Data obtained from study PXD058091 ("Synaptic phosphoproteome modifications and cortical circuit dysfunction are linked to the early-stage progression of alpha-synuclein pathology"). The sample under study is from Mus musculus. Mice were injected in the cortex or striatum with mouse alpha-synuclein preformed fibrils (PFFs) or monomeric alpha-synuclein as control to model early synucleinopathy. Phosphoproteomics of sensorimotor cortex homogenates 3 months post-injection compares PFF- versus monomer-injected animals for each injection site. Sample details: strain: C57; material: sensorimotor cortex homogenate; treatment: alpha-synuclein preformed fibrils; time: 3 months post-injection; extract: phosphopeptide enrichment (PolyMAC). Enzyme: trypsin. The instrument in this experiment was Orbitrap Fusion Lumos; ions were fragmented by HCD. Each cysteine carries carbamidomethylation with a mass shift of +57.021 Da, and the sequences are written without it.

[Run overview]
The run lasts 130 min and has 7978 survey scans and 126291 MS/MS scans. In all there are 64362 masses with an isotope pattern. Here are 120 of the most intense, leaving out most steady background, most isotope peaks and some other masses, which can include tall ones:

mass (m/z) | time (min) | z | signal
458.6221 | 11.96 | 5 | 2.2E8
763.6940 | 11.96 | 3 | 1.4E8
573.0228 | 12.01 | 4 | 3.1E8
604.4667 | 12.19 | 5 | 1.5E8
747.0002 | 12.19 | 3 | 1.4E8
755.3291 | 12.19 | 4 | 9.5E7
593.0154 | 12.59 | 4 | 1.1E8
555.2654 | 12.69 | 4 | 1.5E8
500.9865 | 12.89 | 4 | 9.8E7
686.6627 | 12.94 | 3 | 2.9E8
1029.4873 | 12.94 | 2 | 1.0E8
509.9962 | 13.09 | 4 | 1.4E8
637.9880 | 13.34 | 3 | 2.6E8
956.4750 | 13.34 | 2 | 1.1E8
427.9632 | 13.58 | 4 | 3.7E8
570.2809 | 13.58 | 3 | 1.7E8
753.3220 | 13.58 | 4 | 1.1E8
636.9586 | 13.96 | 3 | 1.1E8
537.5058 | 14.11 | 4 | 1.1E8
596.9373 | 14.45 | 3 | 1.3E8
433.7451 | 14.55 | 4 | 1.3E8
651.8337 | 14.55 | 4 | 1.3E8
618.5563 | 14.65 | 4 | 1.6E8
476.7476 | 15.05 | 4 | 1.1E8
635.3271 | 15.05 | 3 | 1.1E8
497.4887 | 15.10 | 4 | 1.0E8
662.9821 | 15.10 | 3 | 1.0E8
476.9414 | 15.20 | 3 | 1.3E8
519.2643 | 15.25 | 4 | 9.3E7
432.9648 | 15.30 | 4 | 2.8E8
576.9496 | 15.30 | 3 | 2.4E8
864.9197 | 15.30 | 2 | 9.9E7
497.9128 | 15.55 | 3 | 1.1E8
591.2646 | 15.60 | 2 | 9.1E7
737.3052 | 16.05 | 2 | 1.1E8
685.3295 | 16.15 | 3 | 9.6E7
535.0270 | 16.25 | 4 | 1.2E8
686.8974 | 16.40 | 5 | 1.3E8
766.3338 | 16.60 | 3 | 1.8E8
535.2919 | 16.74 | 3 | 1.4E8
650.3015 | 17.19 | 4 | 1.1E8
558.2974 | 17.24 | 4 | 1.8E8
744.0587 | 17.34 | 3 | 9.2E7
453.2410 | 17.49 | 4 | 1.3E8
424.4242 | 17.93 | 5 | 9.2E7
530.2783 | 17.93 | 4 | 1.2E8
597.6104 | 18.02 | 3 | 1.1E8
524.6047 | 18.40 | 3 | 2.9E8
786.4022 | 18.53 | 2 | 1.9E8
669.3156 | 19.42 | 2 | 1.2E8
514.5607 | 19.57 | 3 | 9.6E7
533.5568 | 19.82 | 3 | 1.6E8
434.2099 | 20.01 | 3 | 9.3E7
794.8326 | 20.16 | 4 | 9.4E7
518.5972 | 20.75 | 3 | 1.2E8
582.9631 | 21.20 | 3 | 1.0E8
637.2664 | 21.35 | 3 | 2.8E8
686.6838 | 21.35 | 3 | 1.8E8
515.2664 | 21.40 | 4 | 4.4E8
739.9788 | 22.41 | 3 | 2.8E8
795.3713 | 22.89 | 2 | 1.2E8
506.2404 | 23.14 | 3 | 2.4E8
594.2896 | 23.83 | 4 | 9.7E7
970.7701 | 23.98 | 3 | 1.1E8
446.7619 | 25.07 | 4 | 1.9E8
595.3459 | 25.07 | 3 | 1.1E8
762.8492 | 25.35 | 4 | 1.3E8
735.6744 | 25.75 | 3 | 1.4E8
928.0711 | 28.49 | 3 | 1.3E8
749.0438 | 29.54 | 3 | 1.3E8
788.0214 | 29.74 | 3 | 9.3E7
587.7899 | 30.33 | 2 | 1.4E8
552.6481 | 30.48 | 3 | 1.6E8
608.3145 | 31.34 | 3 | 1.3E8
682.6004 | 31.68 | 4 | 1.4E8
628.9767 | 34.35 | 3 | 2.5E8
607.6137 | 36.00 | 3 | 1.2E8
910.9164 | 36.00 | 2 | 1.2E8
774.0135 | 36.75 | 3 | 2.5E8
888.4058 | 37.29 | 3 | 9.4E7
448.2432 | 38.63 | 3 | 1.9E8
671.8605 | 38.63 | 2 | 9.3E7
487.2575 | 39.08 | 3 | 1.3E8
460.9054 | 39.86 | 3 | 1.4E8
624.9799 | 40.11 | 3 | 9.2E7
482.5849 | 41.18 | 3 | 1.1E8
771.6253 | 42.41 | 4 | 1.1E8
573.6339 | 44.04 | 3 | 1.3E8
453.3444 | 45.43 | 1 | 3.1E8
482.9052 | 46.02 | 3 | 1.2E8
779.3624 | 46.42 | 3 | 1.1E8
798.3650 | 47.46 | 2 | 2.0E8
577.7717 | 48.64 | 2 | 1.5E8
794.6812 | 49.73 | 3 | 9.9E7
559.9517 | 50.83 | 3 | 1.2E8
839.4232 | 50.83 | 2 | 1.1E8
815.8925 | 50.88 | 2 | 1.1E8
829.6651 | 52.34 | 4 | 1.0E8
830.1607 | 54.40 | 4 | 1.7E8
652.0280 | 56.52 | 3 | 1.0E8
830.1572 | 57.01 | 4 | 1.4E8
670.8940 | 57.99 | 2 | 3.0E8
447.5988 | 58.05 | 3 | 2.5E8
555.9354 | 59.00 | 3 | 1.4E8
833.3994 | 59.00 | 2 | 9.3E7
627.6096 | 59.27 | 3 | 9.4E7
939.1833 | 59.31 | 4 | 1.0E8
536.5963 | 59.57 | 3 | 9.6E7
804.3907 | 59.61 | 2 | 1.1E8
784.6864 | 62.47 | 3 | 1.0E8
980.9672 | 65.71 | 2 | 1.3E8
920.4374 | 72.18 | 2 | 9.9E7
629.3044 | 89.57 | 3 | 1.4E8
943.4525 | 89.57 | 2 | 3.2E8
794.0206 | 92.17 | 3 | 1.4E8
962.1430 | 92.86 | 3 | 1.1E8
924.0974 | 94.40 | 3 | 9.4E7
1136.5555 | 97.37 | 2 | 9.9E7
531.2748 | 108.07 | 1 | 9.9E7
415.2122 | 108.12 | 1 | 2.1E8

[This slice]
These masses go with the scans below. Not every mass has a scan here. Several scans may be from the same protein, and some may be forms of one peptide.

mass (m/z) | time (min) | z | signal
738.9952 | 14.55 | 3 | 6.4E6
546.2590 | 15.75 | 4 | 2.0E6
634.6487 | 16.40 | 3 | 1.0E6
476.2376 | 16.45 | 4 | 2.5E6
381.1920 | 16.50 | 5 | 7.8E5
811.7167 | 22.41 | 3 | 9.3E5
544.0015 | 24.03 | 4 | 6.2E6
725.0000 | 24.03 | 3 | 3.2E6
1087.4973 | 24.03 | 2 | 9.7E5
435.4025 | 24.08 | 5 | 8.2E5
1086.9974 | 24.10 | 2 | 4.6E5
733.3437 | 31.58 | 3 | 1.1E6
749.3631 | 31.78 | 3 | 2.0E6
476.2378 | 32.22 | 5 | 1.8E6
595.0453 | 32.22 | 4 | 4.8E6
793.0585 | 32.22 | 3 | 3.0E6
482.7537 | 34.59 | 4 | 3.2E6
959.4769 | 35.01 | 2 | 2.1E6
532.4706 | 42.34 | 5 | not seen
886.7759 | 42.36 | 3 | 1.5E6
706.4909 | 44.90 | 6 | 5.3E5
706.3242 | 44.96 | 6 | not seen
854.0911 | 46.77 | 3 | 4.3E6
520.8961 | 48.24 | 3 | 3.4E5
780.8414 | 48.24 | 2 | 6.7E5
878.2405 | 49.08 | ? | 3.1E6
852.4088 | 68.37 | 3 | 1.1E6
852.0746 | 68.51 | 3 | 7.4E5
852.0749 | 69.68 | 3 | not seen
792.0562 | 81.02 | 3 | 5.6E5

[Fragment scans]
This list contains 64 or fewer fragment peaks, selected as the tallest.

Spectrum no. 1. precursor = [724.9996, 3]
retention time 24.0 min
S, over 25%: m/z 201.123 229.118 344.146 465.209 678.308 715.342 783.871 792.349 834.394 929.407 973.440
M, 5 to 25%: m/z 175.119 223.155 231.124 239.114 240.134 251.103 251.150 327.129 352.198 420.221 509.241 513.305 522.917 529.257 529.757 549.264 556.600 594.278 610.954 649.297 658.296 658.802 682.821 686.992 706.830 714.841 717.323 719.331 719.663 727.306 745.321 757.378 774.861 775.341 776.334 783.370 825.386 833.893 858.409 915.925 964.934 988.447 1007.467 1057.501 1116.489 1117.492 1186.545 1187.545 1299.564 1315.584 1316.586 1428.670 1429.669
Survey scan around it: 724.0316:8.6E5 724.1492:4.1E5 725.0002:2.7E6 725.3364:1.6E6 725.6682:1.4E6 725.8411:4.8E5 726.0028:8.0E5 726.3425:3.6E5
Assigned peaks:
- y(1), 175.119
- a(2), 201.123
- int. HL-CO, 223.155
- b(2), 229.118
- int. TH, 239.114
- int. HL, 251.150
- b(3), 344.146
- int. THL, 352.198
- y(4), 420.221
- y(8)²⁺, 465.209
- y(9)²⁺, 529.257
- y(5), 549.264
- y(11)-H2O²⁺, 649.297
- y(11)²⁺, 658.296
- y(6), 678.308
- y(12)²⁺, 714.841
- a(6), 717.323
- precursor-NH3³⁺, 719.331
- precursor-NH3³⁺ M+1, 719.663
- b(6)-H2O, 727.306
- b(6), 745.321
- y(13)-NH3²⁺, 774.861
- y(13)²⁺, 783.370
- y(7), 792.349
- y(14)-NH3²⁺, 825.386
- y(14)²⁺, 833.893
- b(7), 858.409
- y(8), 929.407
- y(9), 1057.501
- b(9), 1116.489
- b(9) M+1, 1117.492
- y(10), 1186.545
- y(10) M+1, 1187.545
- y(11), 1315.584
- y(11) M+1, 1316.586
- y(12), 1428.670
Match: DLDYTHLEEKHNEESASR
Probability: 0.99

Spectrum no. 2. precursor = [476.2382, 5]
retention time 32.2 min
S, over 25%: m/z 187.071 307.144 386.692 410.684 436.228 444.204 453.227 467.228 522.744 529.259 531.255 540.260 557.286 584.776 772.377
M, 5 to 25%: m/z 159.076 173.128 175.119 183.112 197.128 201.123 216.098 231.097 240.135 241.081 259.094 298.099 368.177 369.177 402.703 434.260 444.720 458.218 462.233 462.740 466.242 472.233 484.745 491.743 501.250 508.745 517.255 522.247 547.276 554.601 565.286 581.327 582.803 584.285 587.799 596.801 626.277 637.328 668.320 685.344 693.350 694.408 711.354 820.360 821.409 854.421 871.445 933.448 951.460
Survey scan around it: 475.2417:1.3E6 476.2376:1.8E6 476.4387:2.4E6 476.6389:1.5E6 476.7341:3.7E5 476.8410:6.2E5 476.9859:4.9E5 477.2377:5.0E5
Assigned peaks:
- int. GE-CO, 159.076
- int. GE, 187.071
- int. SQ, 216.098
- a(2), 231.097
- b(2)-H2O, 241.081
- b(2), 259.094
- int. HC, 298.099
- y(2), 307.144
- b(3)-H2O, 369.177
- y(6)²⁺, 386.692
- b(7)-H2O²⁺, 410.684
- y(7)²⁺, 436.228
- y(3), 444.204
- int. SQLH, 466.242
- b(8)-H2O²⁺, 467.228
- y(8)-H2O²⁺, 491.743
- y(9)²⁺, 529.259
- b(9)-H2O²⁺, 531.255
- b(9)²⁺, 540.260
- y(4), 557.286
- y(10)-H2O²⁺, 584.285
- y(10)-NH3²⁺, 584.776
- b(10)-H2O²⁺, 587.799
- b(10)²⁺, 596.801
- b(5)-H2O, 626.277
- y(5)-NH3, 668.320
- y(5), 685.344
- y(6), 772.377
- b(7)-H2O, 820.360
- y(7)-NH3, 854.421
- y(7), 871.445
- b(8)-H2O, 933.448
- b(8), 951.460
Match: EEKEQHGLQLQGEVSQLHCK
Probability: 0.99

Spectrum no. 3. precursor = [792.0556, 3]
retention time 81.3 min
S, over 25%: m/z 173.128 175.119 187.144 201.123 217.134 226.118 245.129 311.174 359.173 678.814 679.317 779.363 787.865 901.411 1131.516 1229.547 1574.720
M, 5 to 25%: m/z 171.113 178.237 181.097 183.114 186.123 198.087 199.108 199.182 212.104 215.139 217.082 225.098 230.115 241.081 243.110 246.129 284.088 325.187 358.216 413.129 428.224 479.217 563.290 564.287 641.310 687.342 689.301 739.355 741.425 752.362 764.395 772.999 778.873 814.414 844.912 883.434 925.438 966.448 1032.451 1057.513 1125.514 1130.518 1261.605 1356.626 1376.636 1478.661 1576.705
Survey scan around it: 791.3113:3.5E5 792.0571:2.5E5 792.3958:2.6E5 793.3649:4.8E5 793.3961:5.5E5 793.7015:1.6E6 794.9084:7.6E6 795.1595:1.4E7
Assigned peaks:
- a(2), 173.128
- b(2)-H2O, 183.114
- b(2), 201.123
- b(3)-H2O, 311.174
- int. NPF, 359.173
- y(4), 428.224
- b(6), 687.342
- y(13)²⁺, 739.355
- y(14)-H2O²⁺, 778.873
- y(14)-NH3²⁺, 779.363
- y(14)²⁺, 787.865
- y(7), 814.414
- y(8)-NH3, 925.438
- y(9), 1057.513
- y(11), 1229.547
- y(12), 1376.636
- y(14), 1574.720
Match: VTQNPFIPTFGDDQCLLHGSK
Probability: 0.90

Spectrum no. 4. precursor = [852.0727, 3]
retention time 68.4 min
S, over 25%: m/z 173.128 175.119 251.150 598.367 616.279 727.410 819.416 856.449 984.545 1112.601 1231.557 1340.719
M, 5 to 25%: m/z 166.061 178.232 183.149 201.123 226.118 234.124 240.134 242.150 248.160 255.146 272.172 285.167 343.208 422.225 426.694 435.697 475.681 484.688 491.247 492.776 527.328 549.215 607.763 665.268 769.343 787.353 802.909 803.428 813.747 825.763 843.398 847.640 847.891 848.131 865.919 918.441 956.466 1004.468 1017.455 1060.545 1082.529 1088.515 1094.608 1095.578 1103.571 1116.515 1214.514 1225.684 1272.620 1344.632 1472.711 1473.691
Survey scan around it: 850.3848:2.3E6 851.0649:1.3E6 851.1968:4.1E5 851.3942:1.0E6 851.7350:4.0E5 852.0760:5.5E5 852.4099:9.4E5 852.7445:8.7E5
Assigned peaks:
- y(1), 175.119
- int. LQ, 242.150
- y(2)-NH3, 255.146
- y(2), 272.172
- b(2), 285.167
- y(3), 343.208
- b(3), 422.225
- b(7)-H3PO4²⁺, 435.697
- b(7)-H2O²⁺, 475.681
- b(7)²⁺, 484.688
- b(4)-H3PO4, 491.247
- y(9)²⁺, 492.776
- y(5), 527.328
- b(8)-H2O²⁺, 549.215
- y(6), 598.367
- b(10)-H3PO4²⁺, 616.279
- b(10)²⁺, 665.268
- y(7), 727.410
- b(6)-H3PO4, 769.343
- precursor-H3PO4³⁺, 819.416
- y(8), 856.449
- y(9), 984.545
- b(8)-H3PO4, 1017.455
- y(10)-H2O, 1094.608
- y(10)-NH3, 1095.578
- y(10), 1112.601
- b(9)-H3PO4, 1116.515
- b(9), 1214.514
- y(11), 1225.684
- b(10)-H3PO4, 1231.557
- y(12), 1340.719
- b(11)-H3PO4, 1344.632
- b(12)-H3PO4, 1472.711
Match: RQHS[+79.9663]YDTFVDLQKEEAALAPR
Probability: 0.55
Other contenders: RQHSYDT[+79.9663]FVDLQKEEAALAPR - 0.45
The site of the modification is ambiguous.

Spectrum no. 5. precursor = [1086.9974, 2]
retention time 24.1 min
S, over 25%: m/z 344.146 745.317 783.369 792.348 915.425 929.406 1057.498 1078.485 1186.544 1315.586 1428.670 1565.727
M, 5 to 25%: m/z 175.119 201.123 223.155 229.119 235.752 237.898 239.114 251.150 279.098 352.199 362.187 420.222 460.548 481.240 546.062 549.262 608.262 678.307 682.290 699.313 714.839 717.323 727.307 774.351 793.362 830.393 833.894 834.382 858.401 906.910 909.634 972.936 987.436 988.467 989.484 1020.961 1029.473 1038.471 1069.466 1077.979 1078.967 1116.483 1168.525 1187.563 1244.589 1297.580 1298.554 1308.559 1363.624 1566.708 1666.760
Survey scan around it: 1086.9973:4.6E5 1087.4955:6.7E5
Same neutral mass as scan 1, at another charge and at about the same time. Shared peaks include that scan's y(8), y(9), y(10), y(11), y(12), y(12)²⁺, y(13)²⁺ and y(14)²⁺.
Assigned peaks:
- y(1), 175.119
- a(2), 201.123
- int. HL-CO, 223.155
- b(2), 229.119
- int. TH, 239.114
- int. HL, 251.150
- int. DY, 279.098
- b(3), 344.146
- int. THL, 352.199
- y(4), 420.222
- int. THLE, 481.240
- y(5), 549.262
- b(5), 608.262
- y(6), 678.307
- y(12)²⁺, 714.839
- a(6), 717.323
- b(6)-H2O, 727.307
- b(6), 745.317
- y(13)²⁺, 783.369
- y(7), 792.348
- y(14)²⁺, 833.894
- b(7), 858.401
- y(15)-NH3²⁺, 906.910
- y(15)²⁺, 915.425
- y(8), 929.406
- y(16)²⁺, 972.936
- b(8), 987.436
- y(17)-NH3²⁺, 1020.961
- y(17)²⁺, 1029.473
- y(9), 1057.498
- precursor-H2O²⁺, 1077.979
- precursor-NH3²⁺, 1078.485
- b(9), 1116.483
- y(10)-H2O, 1168.525
- y(10), 1186.544
- b(10), 1244.589
- y(11)-H2O, 1297.580
- y(11)-NH3, 1298.554
- y(11), 1315.586
- b(11)-H2O, 1363.624
- y(12), 1428.670
- y(13), 1565.727
- y(14), 1666.760
Match: DLDYTHLEEKHNEESASR
Probability: 0.99

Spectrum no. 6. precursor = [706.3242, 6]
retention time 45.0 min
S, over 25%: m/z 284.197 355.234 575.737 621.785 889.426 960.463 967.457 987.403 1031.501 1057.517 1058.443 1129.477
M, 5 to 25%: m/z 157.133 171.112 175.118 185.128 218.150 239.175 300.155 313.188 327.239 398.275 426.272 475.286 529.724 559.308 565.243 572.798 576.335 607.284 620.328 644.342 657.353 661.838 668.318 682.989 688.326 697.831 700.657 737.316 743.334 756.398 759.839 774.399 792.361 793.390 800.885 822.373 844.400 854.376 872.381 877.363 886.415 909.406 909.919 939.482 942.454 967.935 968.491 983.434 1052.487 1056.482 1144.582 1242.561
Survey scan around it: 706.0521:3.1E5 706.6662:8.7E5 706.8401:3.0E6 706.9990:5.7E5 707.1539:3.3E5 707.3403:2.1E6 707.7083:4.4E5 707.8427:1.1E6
Assigned peaks:
- y(1), 175.118
- a(3), 327.239
- b(3), 355.234
- y(11)²⁺, 661.838
- y(17)³⁺, 682.989
- y(13)²⁺, 800.885
- y(14)²⁺, 844.400
- y(15)²⁺, 909.919
- y(8)-H2O, 942.454
- y(8), 960.463
- y(9), 1057.517
Match: QLIVANAGDS[+79.9663]RCVVS[+79.9663]EAGKALDMSYDHKPEDEVELAR
Probability: 0.85

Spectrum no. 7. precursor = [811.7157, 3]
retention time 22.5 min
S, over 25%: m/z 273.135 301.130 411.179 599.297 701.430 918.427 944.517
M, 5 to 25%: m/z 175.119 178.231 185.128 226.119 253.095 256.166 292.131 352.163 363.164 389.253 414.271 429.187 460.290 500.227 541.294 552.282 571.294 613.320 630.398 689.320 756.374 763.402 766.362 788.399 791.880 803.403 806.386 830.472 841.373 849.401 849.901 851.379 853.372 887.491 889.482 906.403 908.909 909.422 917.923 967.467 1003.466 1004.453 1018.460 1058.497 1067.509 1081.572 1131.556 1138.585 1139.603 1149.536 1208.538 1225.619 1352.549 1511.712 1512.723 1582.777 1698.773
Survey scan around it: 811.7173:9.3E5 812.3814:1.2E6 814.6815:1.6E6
Assigned peaks:
- y(1), 175.119
- int. LA, 185.128
- int. HD, 253.095
- a(2), 273.135
- int. YQ, 292.131
- b(2), 301.130
- int. VHD, 352.163
- int. YQA, 363.164
- y(3), 389.253
- b(3)-H2O, 411.179
- b(3), 429.187
- y(4), 460.290
- b(4), 500.227
- y(11)²⁺, 541.294
- b(5), 599.297
- y(13)²⁺, 613.320
- y(6), 630.398
- y(7), 701.430
- y(16)²⁺, 756.374
- y(17)²⁺, 791.880
- y(8), 830.472
- y(18)²⁺, 849.401
- y(18)²⁺ M+1, 849.901
- b(7), 851.379
- y(9), 887.491
- y(19)-H2O²⁺, 908.909
- y(19)-NH3²⁺, 909.422
- y(19)²⁺, 917.923
- y(19)²⁺ M+1, 918.427
- y(10), 944.517
- y(20)²⁺, 967.467
- y(22)-NH3²⁺, 1058.497
- y(11), 1081.572
- y(12), 1138.585
- y(13), 1225.619
- b(13), 1352.549
- y(16), 1511.712
- y(16) M+1, 1512.723
- y(17), 1582.777
Match: HYQAVHDAGNDSGHGGEAGLALTR
Probability: 0.99

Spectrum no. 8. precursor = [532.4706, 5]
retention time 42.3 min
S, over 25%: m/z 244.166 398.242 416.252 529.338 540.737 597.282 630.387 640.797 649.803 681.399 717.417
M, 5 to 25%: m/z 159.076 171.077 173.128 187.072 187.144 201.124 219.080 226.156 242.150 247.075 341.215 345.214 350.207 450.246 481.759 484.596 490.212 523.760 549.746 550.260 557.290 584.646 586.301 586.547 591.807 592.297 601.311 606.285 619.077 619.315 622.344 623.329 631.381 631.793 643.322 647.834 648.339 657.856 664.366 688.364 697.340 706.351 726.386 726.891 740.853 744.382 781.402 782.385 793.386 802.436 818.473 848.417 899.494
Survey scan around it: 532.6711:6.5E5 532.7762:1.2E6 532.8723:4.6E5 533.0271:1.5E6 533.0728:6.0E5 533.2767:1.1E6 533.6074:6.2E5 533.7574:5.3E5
Assigned peaks:
- a(2), 159.076
- b(2), 187.072
- y(12)³⁺, 484.596
- y(9)-NH3²⁺, 557.290
- y(15)³⁺, 584.646
- y(10)²⁺, 622.344
- y(11)²⁺, 657.856
- y(18)³⁺, 706.351
- y(12)²⁺, 726.386
- y(12)²⁺ M+1, 726.891
- y(19)³⁺, 744.382
- y(13)-H2O²⁺, 781.402
Match: ADLQNHLDTAQHALQDKQQELNK
Probability: 0.90

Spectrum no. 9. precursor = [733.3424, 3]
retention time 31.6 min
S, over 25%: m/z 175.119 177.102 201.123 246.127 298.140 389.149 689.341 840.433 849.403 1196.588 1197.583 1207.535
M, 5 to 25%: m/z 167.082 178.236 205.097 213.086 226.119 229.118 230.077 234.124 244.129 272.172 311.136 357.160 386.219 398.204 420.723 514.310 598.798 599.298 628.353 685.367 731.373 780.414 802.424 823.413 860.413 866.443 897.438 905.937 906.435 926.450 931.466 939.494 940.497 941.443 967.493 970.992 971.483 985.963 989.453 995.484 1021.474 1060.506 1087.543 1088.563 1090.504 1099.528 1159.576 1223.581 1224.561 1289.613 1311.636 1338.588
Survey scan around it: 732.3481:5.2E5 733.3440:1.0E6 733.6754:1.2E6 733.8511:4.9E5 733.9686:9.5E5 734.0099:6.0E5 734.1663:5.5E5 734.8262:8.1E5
Assigned peaks:
- y(1), 175.119
- a(2), 201.123
- b(2), 229.118
- y(2), 272.172
- int. PCV, 357.160
- y(3), 386.219
- b(3), 389.149
- y(7)²⁺, 420.723
- y(4), 514.310
- y(10)²⁺, 598.798
- y(10)²⁺ M+1, 599.298
- y(5), 628.353
- y(7)-NH3, 823.413
- y(7), 840.433
- y(8), 939.494
- y(9), 1099.528
- y(10), 1196.588
- y(10) M+1, 1197.583
Match: DICIGNQSNPCVPN[+0.9840]NKNPR
Probability: 0.90
Other contenders: DICIGNQSNPCVPNN[+0.9840]KNPR - 0.05
The site of the modification is ambiguous.

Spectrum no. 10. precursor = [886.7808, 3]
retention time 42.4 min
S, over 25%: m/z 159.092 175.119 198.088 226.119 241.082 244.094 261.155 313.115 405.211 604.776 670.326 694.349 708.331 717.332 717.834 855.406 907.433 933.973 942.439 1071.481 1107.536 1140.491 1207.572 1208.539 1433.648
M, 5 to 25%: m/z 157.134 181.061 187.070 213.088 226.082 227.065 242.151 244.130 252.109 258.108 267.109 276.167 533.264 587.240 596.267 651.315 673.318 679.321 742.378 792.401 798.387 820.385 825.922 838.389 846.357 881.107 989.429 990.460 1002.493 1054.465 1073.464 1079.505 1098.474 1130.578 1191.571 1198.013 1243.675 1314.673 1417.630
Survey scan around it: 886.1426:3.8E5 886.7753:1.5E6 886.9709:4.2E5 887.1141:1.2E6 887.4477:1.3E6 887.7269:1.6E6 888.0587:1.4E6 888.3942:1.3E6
Assigned peaks:
- b(2), 187.070
- y(2)-NH3, 244.130
- y(2), 261.155
- b(6), 679.321
- b(13)²⁺, 708.331
- y(6)-NH3, 742.378
- b(7), 792.401
- b(15)-NH3²⁺, 820.385
- y(14)²⁺, 825.922
- precursor-NH3³⁺, 881.107
- b(8), 907.433
- y(16)²⁺, 933.973
- b(9)-H2O, 990.460
- b(10), 1079.505
- y(19)-NH3²⁺, 1107.536
- y(9), 1130.578
- b(11), 1207.572
- y(10), 1243.675
Match: ADLQNHLDTAQHALQDKQQELNK
Probability: 0.90

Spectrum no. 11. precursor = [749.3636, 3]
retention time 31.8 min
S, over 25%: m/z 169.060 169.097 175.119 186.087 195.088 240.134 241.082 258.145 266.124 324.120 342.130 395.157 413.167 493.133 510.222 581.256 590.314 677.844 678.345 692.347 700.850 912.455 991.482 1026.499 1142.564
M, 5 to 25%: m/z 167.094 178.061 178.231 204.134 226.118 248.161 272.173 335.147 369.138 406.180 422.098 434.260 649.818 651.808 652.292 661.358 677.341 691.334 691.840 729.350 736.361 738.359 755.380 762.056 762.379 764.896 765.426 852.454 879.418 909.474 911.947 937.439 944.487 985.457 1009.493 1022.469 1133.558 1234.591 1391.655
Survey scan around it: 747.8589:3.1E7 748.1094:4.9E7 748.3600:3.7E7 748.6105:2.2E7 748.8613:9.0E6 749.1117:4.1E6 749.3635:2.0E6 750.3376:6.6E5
Assigned peaks:
- a(2), 167.094
- b(2), 195.088
- y(2), 204.134
- b(3), 266.124
- b(4)-H2O, 335.147
- b(5)-H2O, 406.180
- y(6), 590.314
- b(12)²⁺, 651.808
- y(7), 661.358
- y(17)²⁺, 911.947
- y(17)²⁺ M+1, 912.455
- y(10), 944.487
- y(20)²⁺, 1026.499
Match: GHASAPYFGREEPSVAPTSTGK
Probability: 0.90

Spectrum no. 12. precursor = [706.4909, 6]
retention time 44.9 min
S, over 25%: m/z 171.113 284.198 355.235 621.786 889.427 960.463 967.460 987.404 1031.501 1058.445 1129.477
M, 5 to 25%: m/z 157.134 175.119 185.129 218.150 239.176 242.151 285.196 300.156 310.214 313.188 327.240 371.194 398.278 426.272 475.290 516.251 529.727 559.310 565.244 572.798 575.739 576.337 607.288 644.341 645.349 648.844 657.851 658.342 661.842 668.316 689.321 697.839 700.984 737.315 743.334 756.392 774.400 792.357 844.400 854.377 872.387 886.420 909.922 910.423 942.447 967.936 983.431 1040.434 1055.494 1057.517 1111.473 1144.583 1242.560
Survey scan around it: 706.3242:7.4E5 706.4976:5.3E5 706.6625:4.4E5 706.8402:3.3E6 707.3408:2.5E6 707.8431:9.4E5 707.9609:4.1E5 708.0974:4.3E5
Assigned peaks:
- y(1), 175.119
- b(2), 242.151
- a(3), 327.240
- b(3), 355.235
- y(11)²⁺, 661.842
- y(14)²⁺, 844.400
- y(15)²⁺, 909.922
- y(15)²⁺ M+1, 910.423
- y(8)-H2O, 942.447
- y(8), 960.463
- y(9), 1057.517
Match: QLIVANAGDS[+79.9663]RCVVS[+79.9663]EAGKALDMSYDHKPEDEVELAR picked at isotope +1
Probability: 0.45
Other contenders: QLIVAN[+0.9840]AGDS[+79.9663]RCVVS[+79.9663]EAGKALDMSYDHKPEDEVELAR - 0.05
Deamidation and a 13C precursor both add about 1 Da.

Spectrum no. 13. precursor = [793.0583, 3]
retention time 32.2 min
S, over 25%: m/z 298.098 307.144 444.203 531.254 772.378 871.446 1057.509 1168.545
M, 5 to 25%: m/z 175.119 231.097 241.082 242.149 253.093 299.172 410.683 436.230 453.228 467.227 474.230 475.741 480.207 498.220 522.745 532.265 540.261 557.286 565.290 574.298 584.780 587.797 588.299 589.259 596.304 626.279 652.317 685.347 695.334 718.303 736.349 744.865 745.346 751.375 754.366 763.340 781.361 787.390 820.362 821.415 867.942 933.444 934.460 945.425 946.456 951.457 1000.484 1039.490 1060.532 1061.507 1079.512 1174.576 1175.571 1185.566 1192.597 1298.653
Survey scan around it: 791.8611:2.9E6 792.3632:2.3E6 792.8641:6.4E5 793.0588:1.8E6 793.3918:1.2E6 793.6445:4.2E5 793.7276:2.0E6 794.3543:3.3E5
Same neutral mass as scan 2, at another charge and at about the same time. Shared peaks include scan 2's b(9)²⁺, y(2), y(3), y(4), y(5), y(6), y(7) and y(7)²⁺.
Assigned peaks:
- a(2), 231.097
- b(2)-H2O, 241.082
- int. LQ, 242.149
- int. HC, 298.098
- int. GLQ, 299.172
- y(2), 307.144
- b(7)-H2O²⁺, 410.683
- y(7)²⁺, 436.230
- y(3), 444.203
- b(8)-H2O²⁺, 467.227
- b(4)-H2O, 498.220
- b(9)-H2O²⁺, 531.254
- b(9)²⁺, 540.261
- y(4), 557.286
- y(10)-NH3²⁺, 584.780
- b(10)-H2O²⁺, 587.797
- b(10)-H2O²⁺ M+1, 588.299
- b(5)-H2O, 626.279
- b(11)-NH3²⁺, 652.317
- y(5), 685.347
- b(13)-H2O²⁺, 744.865
- b(13)-NH3²⁺, 745.346
- y(6)-H2O, 754.366
- b(6)-H2O, 763.340
- y(6), 772.378
- precursor-NH3³⁺, 787.390
- b(7)-H2O, 820.362
- y(7), 871.446
- b(8)-H2O, 933.444
- b(8), 951.457
- y(8), 1000.484
- y(9)-H2O, 1039.490
- y(9), 1057.509
- b(9)-H2O, 1061.507
- b(9), 1079.512
- y(10)-NH3, 1168.545
- b(10)-H2O, 1174.576
- b(10)-NH3, 1175.571
- y(10), 1185.566
- b(10), 1192.597
- y(11), 1298.653
Match: EEKEQHGLQLQGEVSQLHCK
Probability: 0.99

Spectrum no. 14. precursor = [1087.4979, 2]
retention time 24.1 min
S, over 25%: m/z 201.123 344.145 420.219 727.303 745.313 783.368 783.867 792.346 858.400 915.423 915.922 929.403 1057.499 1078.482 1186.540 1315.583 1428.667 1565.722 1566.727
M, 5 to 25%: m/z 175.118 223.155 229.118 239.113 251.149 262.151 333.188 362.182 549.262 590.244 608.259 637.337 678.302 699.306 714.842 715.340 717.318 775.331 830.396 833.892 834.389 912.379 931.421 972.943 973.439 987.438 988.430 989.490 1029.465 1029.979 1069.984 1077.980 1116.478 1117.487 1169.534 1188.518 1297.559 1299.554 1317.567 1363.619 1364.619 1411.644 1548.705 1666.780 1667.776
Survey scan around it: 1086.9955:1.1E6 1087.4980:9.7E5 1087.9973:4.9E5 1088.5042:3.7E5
Assigned peaks:
- y(1), 175.118
- a(2), 201.123
- int. HL-CO, 223.155
- b(2), 229.118
- int. TH, 239.113
- int. HL, 251.149
- y(2), 262.151
- y(3), 333.188
- b(3), 344.145
- y(4), 420.219
- y(5), 549.262
- b(5)-H2O, 590.244
- b(5), 608.259
- y(6), 678.302
- y(12)²⁺, 714.842
- y(12)²⁺ M+1, 715.340
- a(6), 717.318
- b(6)-H2O, 727.303
- b(6), 745.313
- y(13)²⁺, 783.368
- y(13)²⁺ M+1, 783.867
- y(7), 792.346
- y(14)²⁺, 833.892
- y(14)²⁺ M+1, 834.389
- b(7), 858.400
- y(8)-NH3, 912.379
- y(15)²⁺, 915.423
- y(15)²⁺ M+1, 915.922
- y(8), 929.403
- y(16)²⁺, 972.943
- y(16)²⁺ M+1, 973.439
- b(8), 987.438
- y(17)²⁺, 1029.465
- y(9), 1057.499
- precursor-H2O²⁺, 1077.980
- precursor-NH3²⁺, 1078.482
- b(9), 1116.478
- b(9) M+1, 1117.487
- y(10), 1186.540
- y(11)-H2O, 1297.559
- y(11), 1315.583
- b(11)-H2O, 1363.619
- b(11)-NH3, 1364.619
- y(12)-NH3, 1411.644
- y(12), 1428.667
- y(13)-NH3, 1548.705
- y(13), 1565.722
- y(13) M+1, 1566.727
- y(14), 1666.780
- y(14) M+1, 1667.776
Match: DLDYTHLEEKHNEESASR picked at isotope +1
Probability: 0.99

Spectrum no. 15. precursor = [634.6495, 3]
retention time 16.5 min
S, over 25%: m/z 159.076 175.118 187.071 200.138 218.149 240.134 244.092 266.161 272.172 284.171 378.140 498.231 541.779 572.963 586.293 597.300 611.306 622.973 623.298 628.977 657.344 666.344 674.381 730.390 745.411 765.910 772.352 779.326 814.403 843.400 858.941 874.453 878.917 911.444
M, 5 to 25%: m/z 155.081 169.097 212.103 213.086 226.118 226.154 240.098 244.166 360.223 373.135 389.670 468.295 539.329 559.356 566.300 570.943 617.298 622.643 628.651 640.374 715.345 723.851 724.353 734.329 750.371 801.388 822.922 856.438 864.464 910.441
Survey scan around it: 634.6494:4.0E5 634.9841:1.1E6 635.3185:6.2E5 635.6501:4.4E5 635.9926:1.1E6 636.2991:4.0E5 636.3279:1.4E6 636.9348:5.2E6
Assigned peaks:
- b(2)-H2O, 240.098
- y(2)-H2O, 266.161
- y(2), 284.171
- b(3)-NH3, 378.140
- b(6)-H2O²⁺, 389.670
- precursor-H2O³⁺, 628.651
- precursor-NH3³⁺, 628.977
- y(5), 640.374
- y(11)²⁺, 674.381
- b(6)-NH3, 779.326
- b(13)-NH3²⁺, 801.388
- y(13)-NH3²⁺, 814.403
- y(13)²⁺, 822.922
- y(7), 864.464
- y(14)-NH3²⁺, 878.917
Match: QEHCIQLESHLKDHK
Probability: 0.90

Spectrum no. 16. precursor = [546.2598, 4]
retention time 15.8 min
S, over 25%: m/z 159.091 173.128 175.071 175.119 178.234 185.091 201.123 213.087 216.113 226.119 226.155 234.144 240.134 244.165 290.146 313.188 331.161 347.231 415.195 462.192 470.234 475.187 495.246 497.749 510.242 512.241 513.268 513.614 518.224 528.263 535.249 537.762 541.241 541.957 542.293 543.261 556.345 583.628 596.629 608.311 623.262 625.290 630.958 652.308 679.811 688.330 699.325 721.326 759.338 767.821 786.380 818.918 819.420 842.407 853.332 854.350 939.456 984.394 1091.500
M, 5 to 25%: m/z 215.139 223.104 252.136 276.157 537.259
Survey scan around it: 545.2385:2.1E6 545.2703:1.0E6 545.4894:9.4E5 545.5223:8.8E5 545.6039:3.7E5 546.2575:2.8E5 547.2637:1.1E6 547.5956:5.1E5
Assigned peaks:
- b(2), 175.071
- y(2), 234.144
- y(3), 347.231
- b(12)³⁺, 415.195
- y(9)²⁺, 470.234
- b(14)²⁺, 699.325
- y(13)²⁺, 721.326
- y(8), 842.407
- y(9), 939.456
- precursor²⁺, 1091.500
Match: SSVTTAGHHHNNPGSGYMLSK
Probability: 0.90

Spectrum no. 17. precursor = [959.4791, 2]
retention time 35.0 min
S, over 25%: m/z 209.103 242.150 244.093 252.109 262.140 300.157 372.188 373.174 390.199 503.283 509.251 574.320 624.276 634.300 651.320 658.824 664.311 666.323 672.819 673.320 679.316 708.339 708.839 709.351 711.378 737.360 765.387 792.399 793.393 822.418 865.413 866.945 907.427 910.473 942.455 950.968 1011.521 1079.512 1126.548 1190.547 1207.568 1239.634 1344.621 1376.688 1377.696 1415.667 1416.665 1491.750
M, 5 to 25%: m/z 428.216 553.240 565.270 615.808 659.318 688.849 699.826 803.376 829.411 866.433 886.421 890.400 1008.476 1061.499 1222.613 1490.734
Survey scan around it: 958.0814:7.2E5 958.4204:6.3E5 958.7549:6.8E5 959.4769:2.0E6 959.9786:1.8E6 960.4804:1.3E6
Compared with scan 10, this peptide measures about 740.38 Da lighter. The peaks in common include that scan's b(6), b(7), b(8), b(10), b(11) and b(13)²⁺. Shifted by that mass: scan 10's y(9) to 390.199 (y(3) here).
Assigned peaks:
- int. HA, 209.103
- int. LQ, 242.150
- int. QD, 244.093
- int. NH, 252.109
- y(2), 262.140
- b(3), 300.157
- y(3)-H2O, 372.188
- y(3)-NH3, 373.174
- y(3), 390.199
- b(4), 428.216
- y(4), 503.283
- y(5), 574.320
- a(6), 651.320
- b(12)-NH3²⁺, 664.311
- b(12)²⁺, 672.819
- b(12)²⁺ M+1, 673.320
- b(6), 679.316
- y(12)²⁺, 688.849
- b(13)-NH3²⁺, 699.826
- b(13)²⁺, 708.339
- b(13)²⁺ M+1, 708.839
- y(6), 711.378
- y(13)-NH3²⁺, 737.360
- b(7), 792.399
- y(7)-NH3, 822.418
- b(16)²⁺, 886.421
- b(8)-NH3, 890.400
- b(8), 907.427
- y(8), 910.473
- precursor-NH3²⁺, 950.968
- b(9), 1008.476
- y(9), 1011.521
- b(10)-H2O, 1061.499
- b(10), 1079.512
- y(10), 1126.548
- b(11)-NH3, 1190.547
- b(11), 1207.568
- y(11)-NH3, 1222.613
- y(11), 1239.634
- b(12), 1344.621
- y(12), 1376.688
- y(12) M+1, 1377.696
- b(13), 1415.667
- b(13) M+1, 1416.665
- y(13), 1490.734
- y(13) M+1, 1491.750
Match: ADLQNHLDTAQHALQDK
Probability: 0.99

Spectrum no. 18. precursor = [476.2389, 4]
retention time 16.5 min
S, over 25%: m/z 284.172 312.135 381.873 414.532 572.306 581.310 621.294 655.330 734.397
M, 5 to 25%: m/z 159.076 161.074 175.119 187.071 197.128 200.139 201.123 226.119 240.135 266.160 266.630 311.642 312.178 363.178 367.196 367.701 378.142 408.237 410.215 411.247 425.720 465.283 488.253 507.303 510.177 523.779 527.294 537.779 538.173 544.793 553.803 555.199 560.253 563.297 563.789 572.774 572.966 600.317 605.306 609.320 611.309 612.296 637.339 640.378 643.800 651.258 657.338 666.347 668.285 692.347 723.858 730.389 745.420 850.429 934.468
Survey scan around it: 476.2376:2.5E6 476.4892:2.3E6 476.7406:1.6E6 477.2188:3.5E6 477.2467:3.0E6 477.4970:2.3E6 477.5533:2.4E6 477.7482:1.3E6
Assigned peaks:
- y(2)-H2O, 266.160
- y(2), 284.172
- y(5)-NH3²⁺, 312.178
- b(3)-NH3, 378.142
- y(8)-H2O²⁺, 488.253
- y(4), 527.294
- b(4)-NH3, 538.173
- y(9)-H2O²⁺, 544.793
- y(9)²⁺, 553.803
- b(4), 555.199
- y(10)-NH3²⁺, 609.320
- y(5), 640.378
- b(5)-NH3, 651.258
- b(5), 668.285
Match: QEHCIQLESHLKDHK
Probability: 0.90

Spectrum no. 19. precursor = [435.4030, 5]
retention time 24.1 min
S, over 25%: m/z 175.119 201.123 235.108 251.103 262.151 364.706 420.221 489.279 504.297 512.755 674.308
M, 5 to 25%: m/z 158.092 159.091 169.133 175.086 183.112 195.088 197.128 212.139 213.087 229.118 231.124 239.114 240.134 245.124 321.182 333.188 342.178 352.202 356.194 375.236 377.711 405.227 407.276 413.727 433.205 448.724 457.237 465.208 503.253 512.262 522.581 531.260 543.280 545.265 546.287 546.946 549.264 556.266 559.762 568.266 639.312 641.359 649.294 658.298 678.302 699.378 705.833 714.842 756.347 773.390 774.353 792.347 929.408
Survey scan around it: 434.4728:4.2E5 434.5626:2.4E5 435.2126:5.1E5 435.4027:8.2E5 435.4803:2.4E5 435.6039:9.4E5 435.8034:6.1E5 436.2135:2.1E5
Same neutral mass as scan 5, in a different charge state and at about the same time. Recurring here: that scan's b(2), y(1), y(4), y(5), y(6), y(7), y(8) and y(12)²⁺.
Assigned peaks:
- y(1)-NH3, 158.092
- y(1), 175.119
- a(2), 201.123
- b(2), 229.118
- y(2)-NH3, 245.124
- y(2), 262.151
- y(3), 333.188
- y(4), 420.221
- y(8)²⁺, 465.208
- y(13)³⁺, 522.581
- y(5)-H2O, 531.260
- y(5), 549.264
- y(14)³⁺, 556.266
- y(11)-H2O²⁺, 649.294
- y(11)²⁺, 658.298
- y(6), 678.302
- y(12)-H2O²⁺, 705.833
- y(12)²⁺, 714.842
- y(7), 792.347
- y(8), 929.408
Match: DLDYTHLEEKHNEESASR
Probability: 0.99

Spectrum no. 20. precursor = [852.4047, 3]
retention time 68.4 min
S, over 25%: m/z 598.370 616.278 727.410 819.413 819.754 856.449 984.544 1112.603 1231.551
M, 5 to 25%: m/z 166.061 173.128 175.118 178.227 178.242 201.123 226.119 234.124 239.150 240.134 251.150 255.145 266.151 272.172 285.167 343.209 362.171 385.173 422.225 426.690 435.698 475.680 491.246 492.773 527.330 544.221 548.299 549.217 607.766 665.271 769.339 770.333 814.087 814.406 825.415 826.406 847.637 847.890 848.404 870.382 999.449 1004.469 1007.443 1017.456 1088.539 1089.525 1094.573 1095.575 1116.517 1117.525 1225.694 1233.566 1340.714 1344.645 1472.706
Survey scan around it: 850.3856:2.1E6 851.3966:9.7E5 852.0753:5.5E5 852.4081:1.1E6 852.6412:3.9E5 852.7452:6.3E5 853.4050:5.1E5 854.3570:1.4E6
Assigned peaks:
- y(1), 175.118
- y(2)-NH3, 255.145
- y(2), 272.172
- b(2), 285.167
- y(3), 343.209
- int. FVD, 362.171
- b(6)-H3PO4²⁺, 385.173
- b(3), 422.225
- b(7)-H3PO4²⁺, 435.698
- b(7)-H2O²⁺, 475.680
- b(4)-H3PO4, 491.246
- y(9)²⁺, 492.773
- y(5), 527.330
- y(10)-NH3²⁺, 548.299
- b(8)-H2O²⁺, 549.217
- y(6), 598.370
- b(10)-H3PO4²⁺, 616.278
- b(10)²⁺, 665.271
- y(7), 727.410
- b(6)-H3PO4, 769.339
- precursor-H3PO4³⁺, 819.413
- precursor-H3PO4³⁺ M+1, 819.754
- y(8), 856.449
- b(7)-H3PO4, 870.382
- y(9), 984.544
- b(8)-H3PO4, 1017.456
- y(10)-NH3, 1095.575
- y(10), 1112.603
- b(9)-H3PO4, 1116.517
- b(9)-H3PO4 M+1, 1117.525
- y(11), 1225.694
- b(10)-H3PO4, 1231.551
- y(12), 1340.714
- b(11)-H3PO4, 1344.645
- b(12)-H3PO4, 1472.706
Match: RQHS[+79.9663]YDTFVDLQKEEAALAPR picked at isotope +1
Probability: 0.98

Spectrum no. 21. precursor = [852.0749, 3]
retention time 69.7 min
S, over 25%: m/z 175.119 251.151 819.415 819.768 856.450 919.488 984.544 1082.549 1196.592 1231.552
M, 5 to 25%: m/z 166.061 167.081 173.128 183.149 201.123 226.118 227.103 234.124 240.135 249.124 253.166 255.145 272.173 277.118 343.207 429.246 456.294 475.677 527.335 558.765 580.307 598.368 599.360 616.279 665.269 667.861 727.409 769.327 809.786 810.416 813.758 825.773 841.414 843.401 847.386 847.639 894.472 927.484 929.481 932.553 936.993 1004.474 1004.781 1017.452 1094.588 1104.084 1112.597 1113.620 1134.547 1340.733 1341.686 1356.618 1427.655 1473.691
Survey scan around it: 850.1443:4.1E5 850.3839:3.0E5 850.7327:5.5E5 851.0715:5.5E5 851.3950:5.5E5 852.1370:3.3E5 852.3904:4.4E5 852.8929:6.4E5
Assigned peaks:
- y(1), 175.119
- y(2)-NH3, 255.145
- y(2), 272.173
- y(3), 343.207
- y(4), 456.294
- b(7)-H2O²⁺, 475.677
- y(5), 527.335
- b(9)-H3PO4²⁺, 558.765
- y(6), 598.368
- b(10)-H3PO4²⁺, 616.279
- b(10)²⁺, 665.269
- y(7), 727.409
- b(6)-H3PO4, 769.327
- precursor-H3PO4³⁺, 819.415
- y(8), 856.450
- y(9), 984.544
- b(8)-H3PO4, 1017.452
- y(10)-H2O, 1094.588
- y(10), 1112.597
- b(10)-H3PO4, 1231.552
- y(12), 1340.733
Match: RQHS[+79.9663]YDTFVDLQKEEAALAPR
Probability: 0.90
Other contenders: RQHSYDT[+79.9663]FVDLQKEEAALAPR - 0.10
The site of the modification is ambiguous.
Probable second peptide in the scan: FEACNYPLELYER/2 at m/z 852.39, with b(2) 277.118, y(4) 580.307, y(7) 919.488, y(8) 1082.549, y(9) 1196.592, y(10) 1356.618, y(11) 1427.655

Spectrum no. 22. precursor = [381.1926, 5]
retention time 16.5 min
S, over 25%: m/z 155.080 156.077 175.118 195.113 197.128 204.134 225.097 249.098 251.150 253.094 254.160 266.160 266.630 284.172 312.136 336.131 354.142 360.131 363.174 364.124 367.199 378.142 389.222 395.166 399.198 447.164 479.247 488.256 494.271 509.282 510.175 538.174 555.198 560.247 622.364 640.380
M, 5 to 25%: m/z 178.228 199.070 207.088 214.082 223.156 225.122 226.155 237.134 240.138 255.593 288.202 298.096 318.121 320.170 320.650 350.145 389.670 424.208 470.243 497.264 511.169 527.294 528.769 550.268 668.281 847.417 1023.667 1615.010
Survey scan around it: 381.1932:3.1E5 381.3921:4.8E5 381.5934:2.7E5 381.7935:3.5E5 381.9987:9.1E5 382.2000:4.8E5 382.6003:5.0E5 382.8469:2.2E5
Same neutral mass as scan 18, at another charge and at about the same time. The peaks in common include that scan's b(4), b(5), y(2), y(4) and y(5).
Assigned peaks:
- y(2)-H2O, 266.160
- y(2), 284.172
- int. ESH-H2O, 336.131
- int. ESH, 354.142
- b(3)-NH3, 378.142
- y(6)²⁺, 389.222
- b(6)-H2O²⁺, 389.670
- b(3), 395.166
- y(3), 399.198
- y(8)-H2O²⁺, 488.256
- int. HLKD, 494.271
- y(8)²⁺, 497.264
- y(4)-H2O, 509.282
- y(4), 527.294
- b(4)-NH3, 538.174
- b(4), 555.198
- y(5)-H2O, 622.364
- y(5), 640.380
- b(5), 668.281
Match: QEHCIQLESHLKDHK
Probability: 0.99

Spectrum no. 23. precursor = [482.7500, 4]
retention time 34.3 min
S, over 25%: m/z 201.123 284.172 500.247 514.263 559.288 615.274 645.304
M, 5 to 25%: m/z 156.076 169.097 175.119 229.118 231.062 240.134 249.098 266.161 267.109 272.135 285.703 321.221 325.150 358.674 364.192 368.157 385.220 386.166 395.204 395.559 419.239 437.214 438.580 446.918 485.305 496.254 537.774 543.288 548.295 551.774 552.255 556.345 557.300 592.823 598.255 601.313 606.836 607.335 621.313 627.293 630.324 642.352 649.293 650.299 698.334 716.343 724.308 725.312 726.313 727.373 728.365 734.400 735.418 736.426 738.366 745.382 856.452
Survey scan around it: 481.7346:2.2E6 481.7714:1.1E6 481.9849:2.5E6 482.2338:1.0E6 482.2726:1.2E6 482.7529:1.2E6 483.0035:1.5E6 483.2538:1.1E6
Assigned peaks:
- y(6)²⁺, 364.192
- b(11)-H2O²⁺, 514.263
- b(12)²⁺, 551.774
- y(4), 559.288
- b(13)²⁺, 601.313
- y(5), 630.324
- y(6), 727.373
Match: HGTGDKHGVVGGVPAPWEK
Probability: 0.60

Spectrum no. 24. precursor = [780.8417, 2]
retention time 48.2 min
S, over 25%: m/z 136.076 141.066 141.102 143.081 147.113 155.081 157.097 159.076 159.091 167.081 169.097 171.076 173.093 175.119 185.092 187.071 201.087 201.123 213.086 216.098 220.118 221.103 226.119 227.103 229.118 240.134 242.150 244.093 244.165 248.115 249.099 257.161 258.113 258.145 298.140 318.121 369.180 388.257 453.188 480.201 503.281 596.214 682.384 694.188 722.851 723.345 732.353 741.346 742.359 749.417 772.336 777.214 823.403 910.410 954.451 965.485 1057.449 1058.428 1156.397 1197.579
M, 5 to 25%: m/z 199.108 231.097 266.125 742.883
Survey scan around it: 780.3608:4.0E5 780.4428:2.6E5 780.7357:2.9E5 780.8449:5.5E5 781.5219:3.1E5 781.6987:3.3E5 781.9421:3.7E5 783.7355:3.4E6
Assigned peaks:
- imm(Y), 136.076
- y(1), 147.113
- b(2)-H2O, 248.115
- b(2)-NH3, 249.099
- y(2)-H2O, 257.161
- y(2)-NH3, 258.145
- b(2), 266.125
- y(3), 388.257
- y(4), 503.281
- b(5)-NH3, 694.188
- y(6), 749.417
- precursor-NH3²⁺, 772.336
- y(8), 965.485
- b(9)-NH3, 1156.397
- y(10)-H3PO4, 1197.579
Match: QHS[+79.9663]YDTFVDLQK
Probability: 0.95

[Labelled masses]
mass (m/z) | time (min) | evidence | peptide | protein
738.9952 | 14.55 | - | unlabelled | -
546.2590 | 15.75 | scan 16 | SSVTTAGHHHNNPGSGYMLSK | Grin2b
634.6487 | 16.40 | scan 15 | QEHCIQLESHLKDHK | Eea1
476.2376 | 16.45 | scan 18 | QEHCIQLESHLKDHK | Eea1
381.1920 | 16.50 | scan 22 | QEHCIQLESHLKDHK | Eea1
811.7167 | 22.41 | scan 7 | HYQAVHDAGNDSGHGGEAGLALTR | Eea1
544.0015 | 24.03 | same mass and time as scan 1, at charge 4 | DLDYTHLEEKHNEESASR | Eea1
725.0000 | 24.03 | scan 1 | DLDYTHLEEKHNEESASR | Eea1
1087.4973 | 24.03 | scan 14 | DLDYTHLEEKHNEESASR picked at isotope +1 | Eea1
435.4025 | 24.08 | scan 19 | DLDYTHLEEKHNEESASR | Eea1
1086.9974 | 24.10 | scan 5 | DLDYTHLEEKHNEESASR | Eea1
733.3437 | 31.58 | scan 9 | DICIGNQSNPCVPN[+0.9840]NKNPR (site uncertain) | Grin2b
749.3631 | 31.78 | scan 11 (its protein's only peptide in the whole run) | GHASAPYFGREEPSVAPTSTGK | Ndufaf2 (rests on one peptide)
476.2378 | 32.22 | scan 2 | EEKEQHGLQLQGEVSQLHCK | Eea1
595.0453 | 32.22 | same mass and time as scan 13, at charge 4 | EEKEQHGLQLQGEVSQLHCK | Eea1
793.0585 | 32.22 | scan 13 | EEKEQHGLQLQGEVSQLHCK | Eea1
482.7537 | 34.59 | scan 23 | HGTGDKHGVVGGVPAPWEK (uncertain) | Grin2b, if the peptide is right
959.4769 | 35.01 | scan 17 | ADLQNHLDTAQHALQDK | Eea1
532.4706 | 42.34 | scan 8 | ADLQNHLDTAQHALQDKQQELNK | Eea1
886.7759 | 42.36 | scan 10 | ADLQNHLDTAQHALQDKQQELNK | Eea1
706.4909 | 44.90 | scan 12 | QLIVANAGDS[+79.9663]RCVVS[+79.9663]EAGKALDMSYDHKPEDEVELAR picked at isotope +1 (only a guess) | Ppm1g, if the peptide is right
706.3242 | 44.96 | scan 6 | QLIVANAGDS[+79.9663]RCVVS[+79.9663]EAGKALDMSYDHKPEDEVELAR | Ppm1g
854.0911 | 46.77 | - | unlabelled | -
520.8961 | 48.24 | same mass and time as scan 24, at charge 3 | QHS[+79.9663]YDTFVDLQK | Grin2b
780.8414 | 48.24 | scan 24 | QHS[+79.9663]YDTFVDLQK | Grin2b
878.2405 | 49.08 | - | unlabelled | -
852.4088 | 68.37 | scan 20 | RQHS[+79.9663]YDTFVDLQKEEAALAPR picked at isotope +1 | Grin2b
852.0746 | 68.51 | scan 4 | RQHS[+79.9663]YDTFVDLQKEEAALAPR (site uncertain) | Grin2b
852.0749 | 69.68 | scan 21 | RQHS[+79.9663]YDTFVDLQKEEAALAPR (site uncertain) | Grin2b
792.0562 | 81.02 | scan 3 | VTQNPFIPTFGDDQCLLHGSK | Grin2b

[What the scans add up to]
- Scans 1, 2, 5, 7, 8, 10, 13, 14, 15, 17, 18, 19 and 22: 6 peptides of Early endosome antigen 1 (Eea1, Q8BL66). These scans cover residues 59-82, 315-332, 403-422, 663-685 and 701-715 of its 1411 residues.
- Scans 3, 4, 9, 16, 20, 21 and 24: 5 peptides of Glutamate receptor ionotropic, NMDA 2B (Grin2b, Q01097). These scans cover residues 1300-1320, 1353-1373, 1380-1400 and 1443-1461 of its 1482 residues. Scan 23 may belong here too.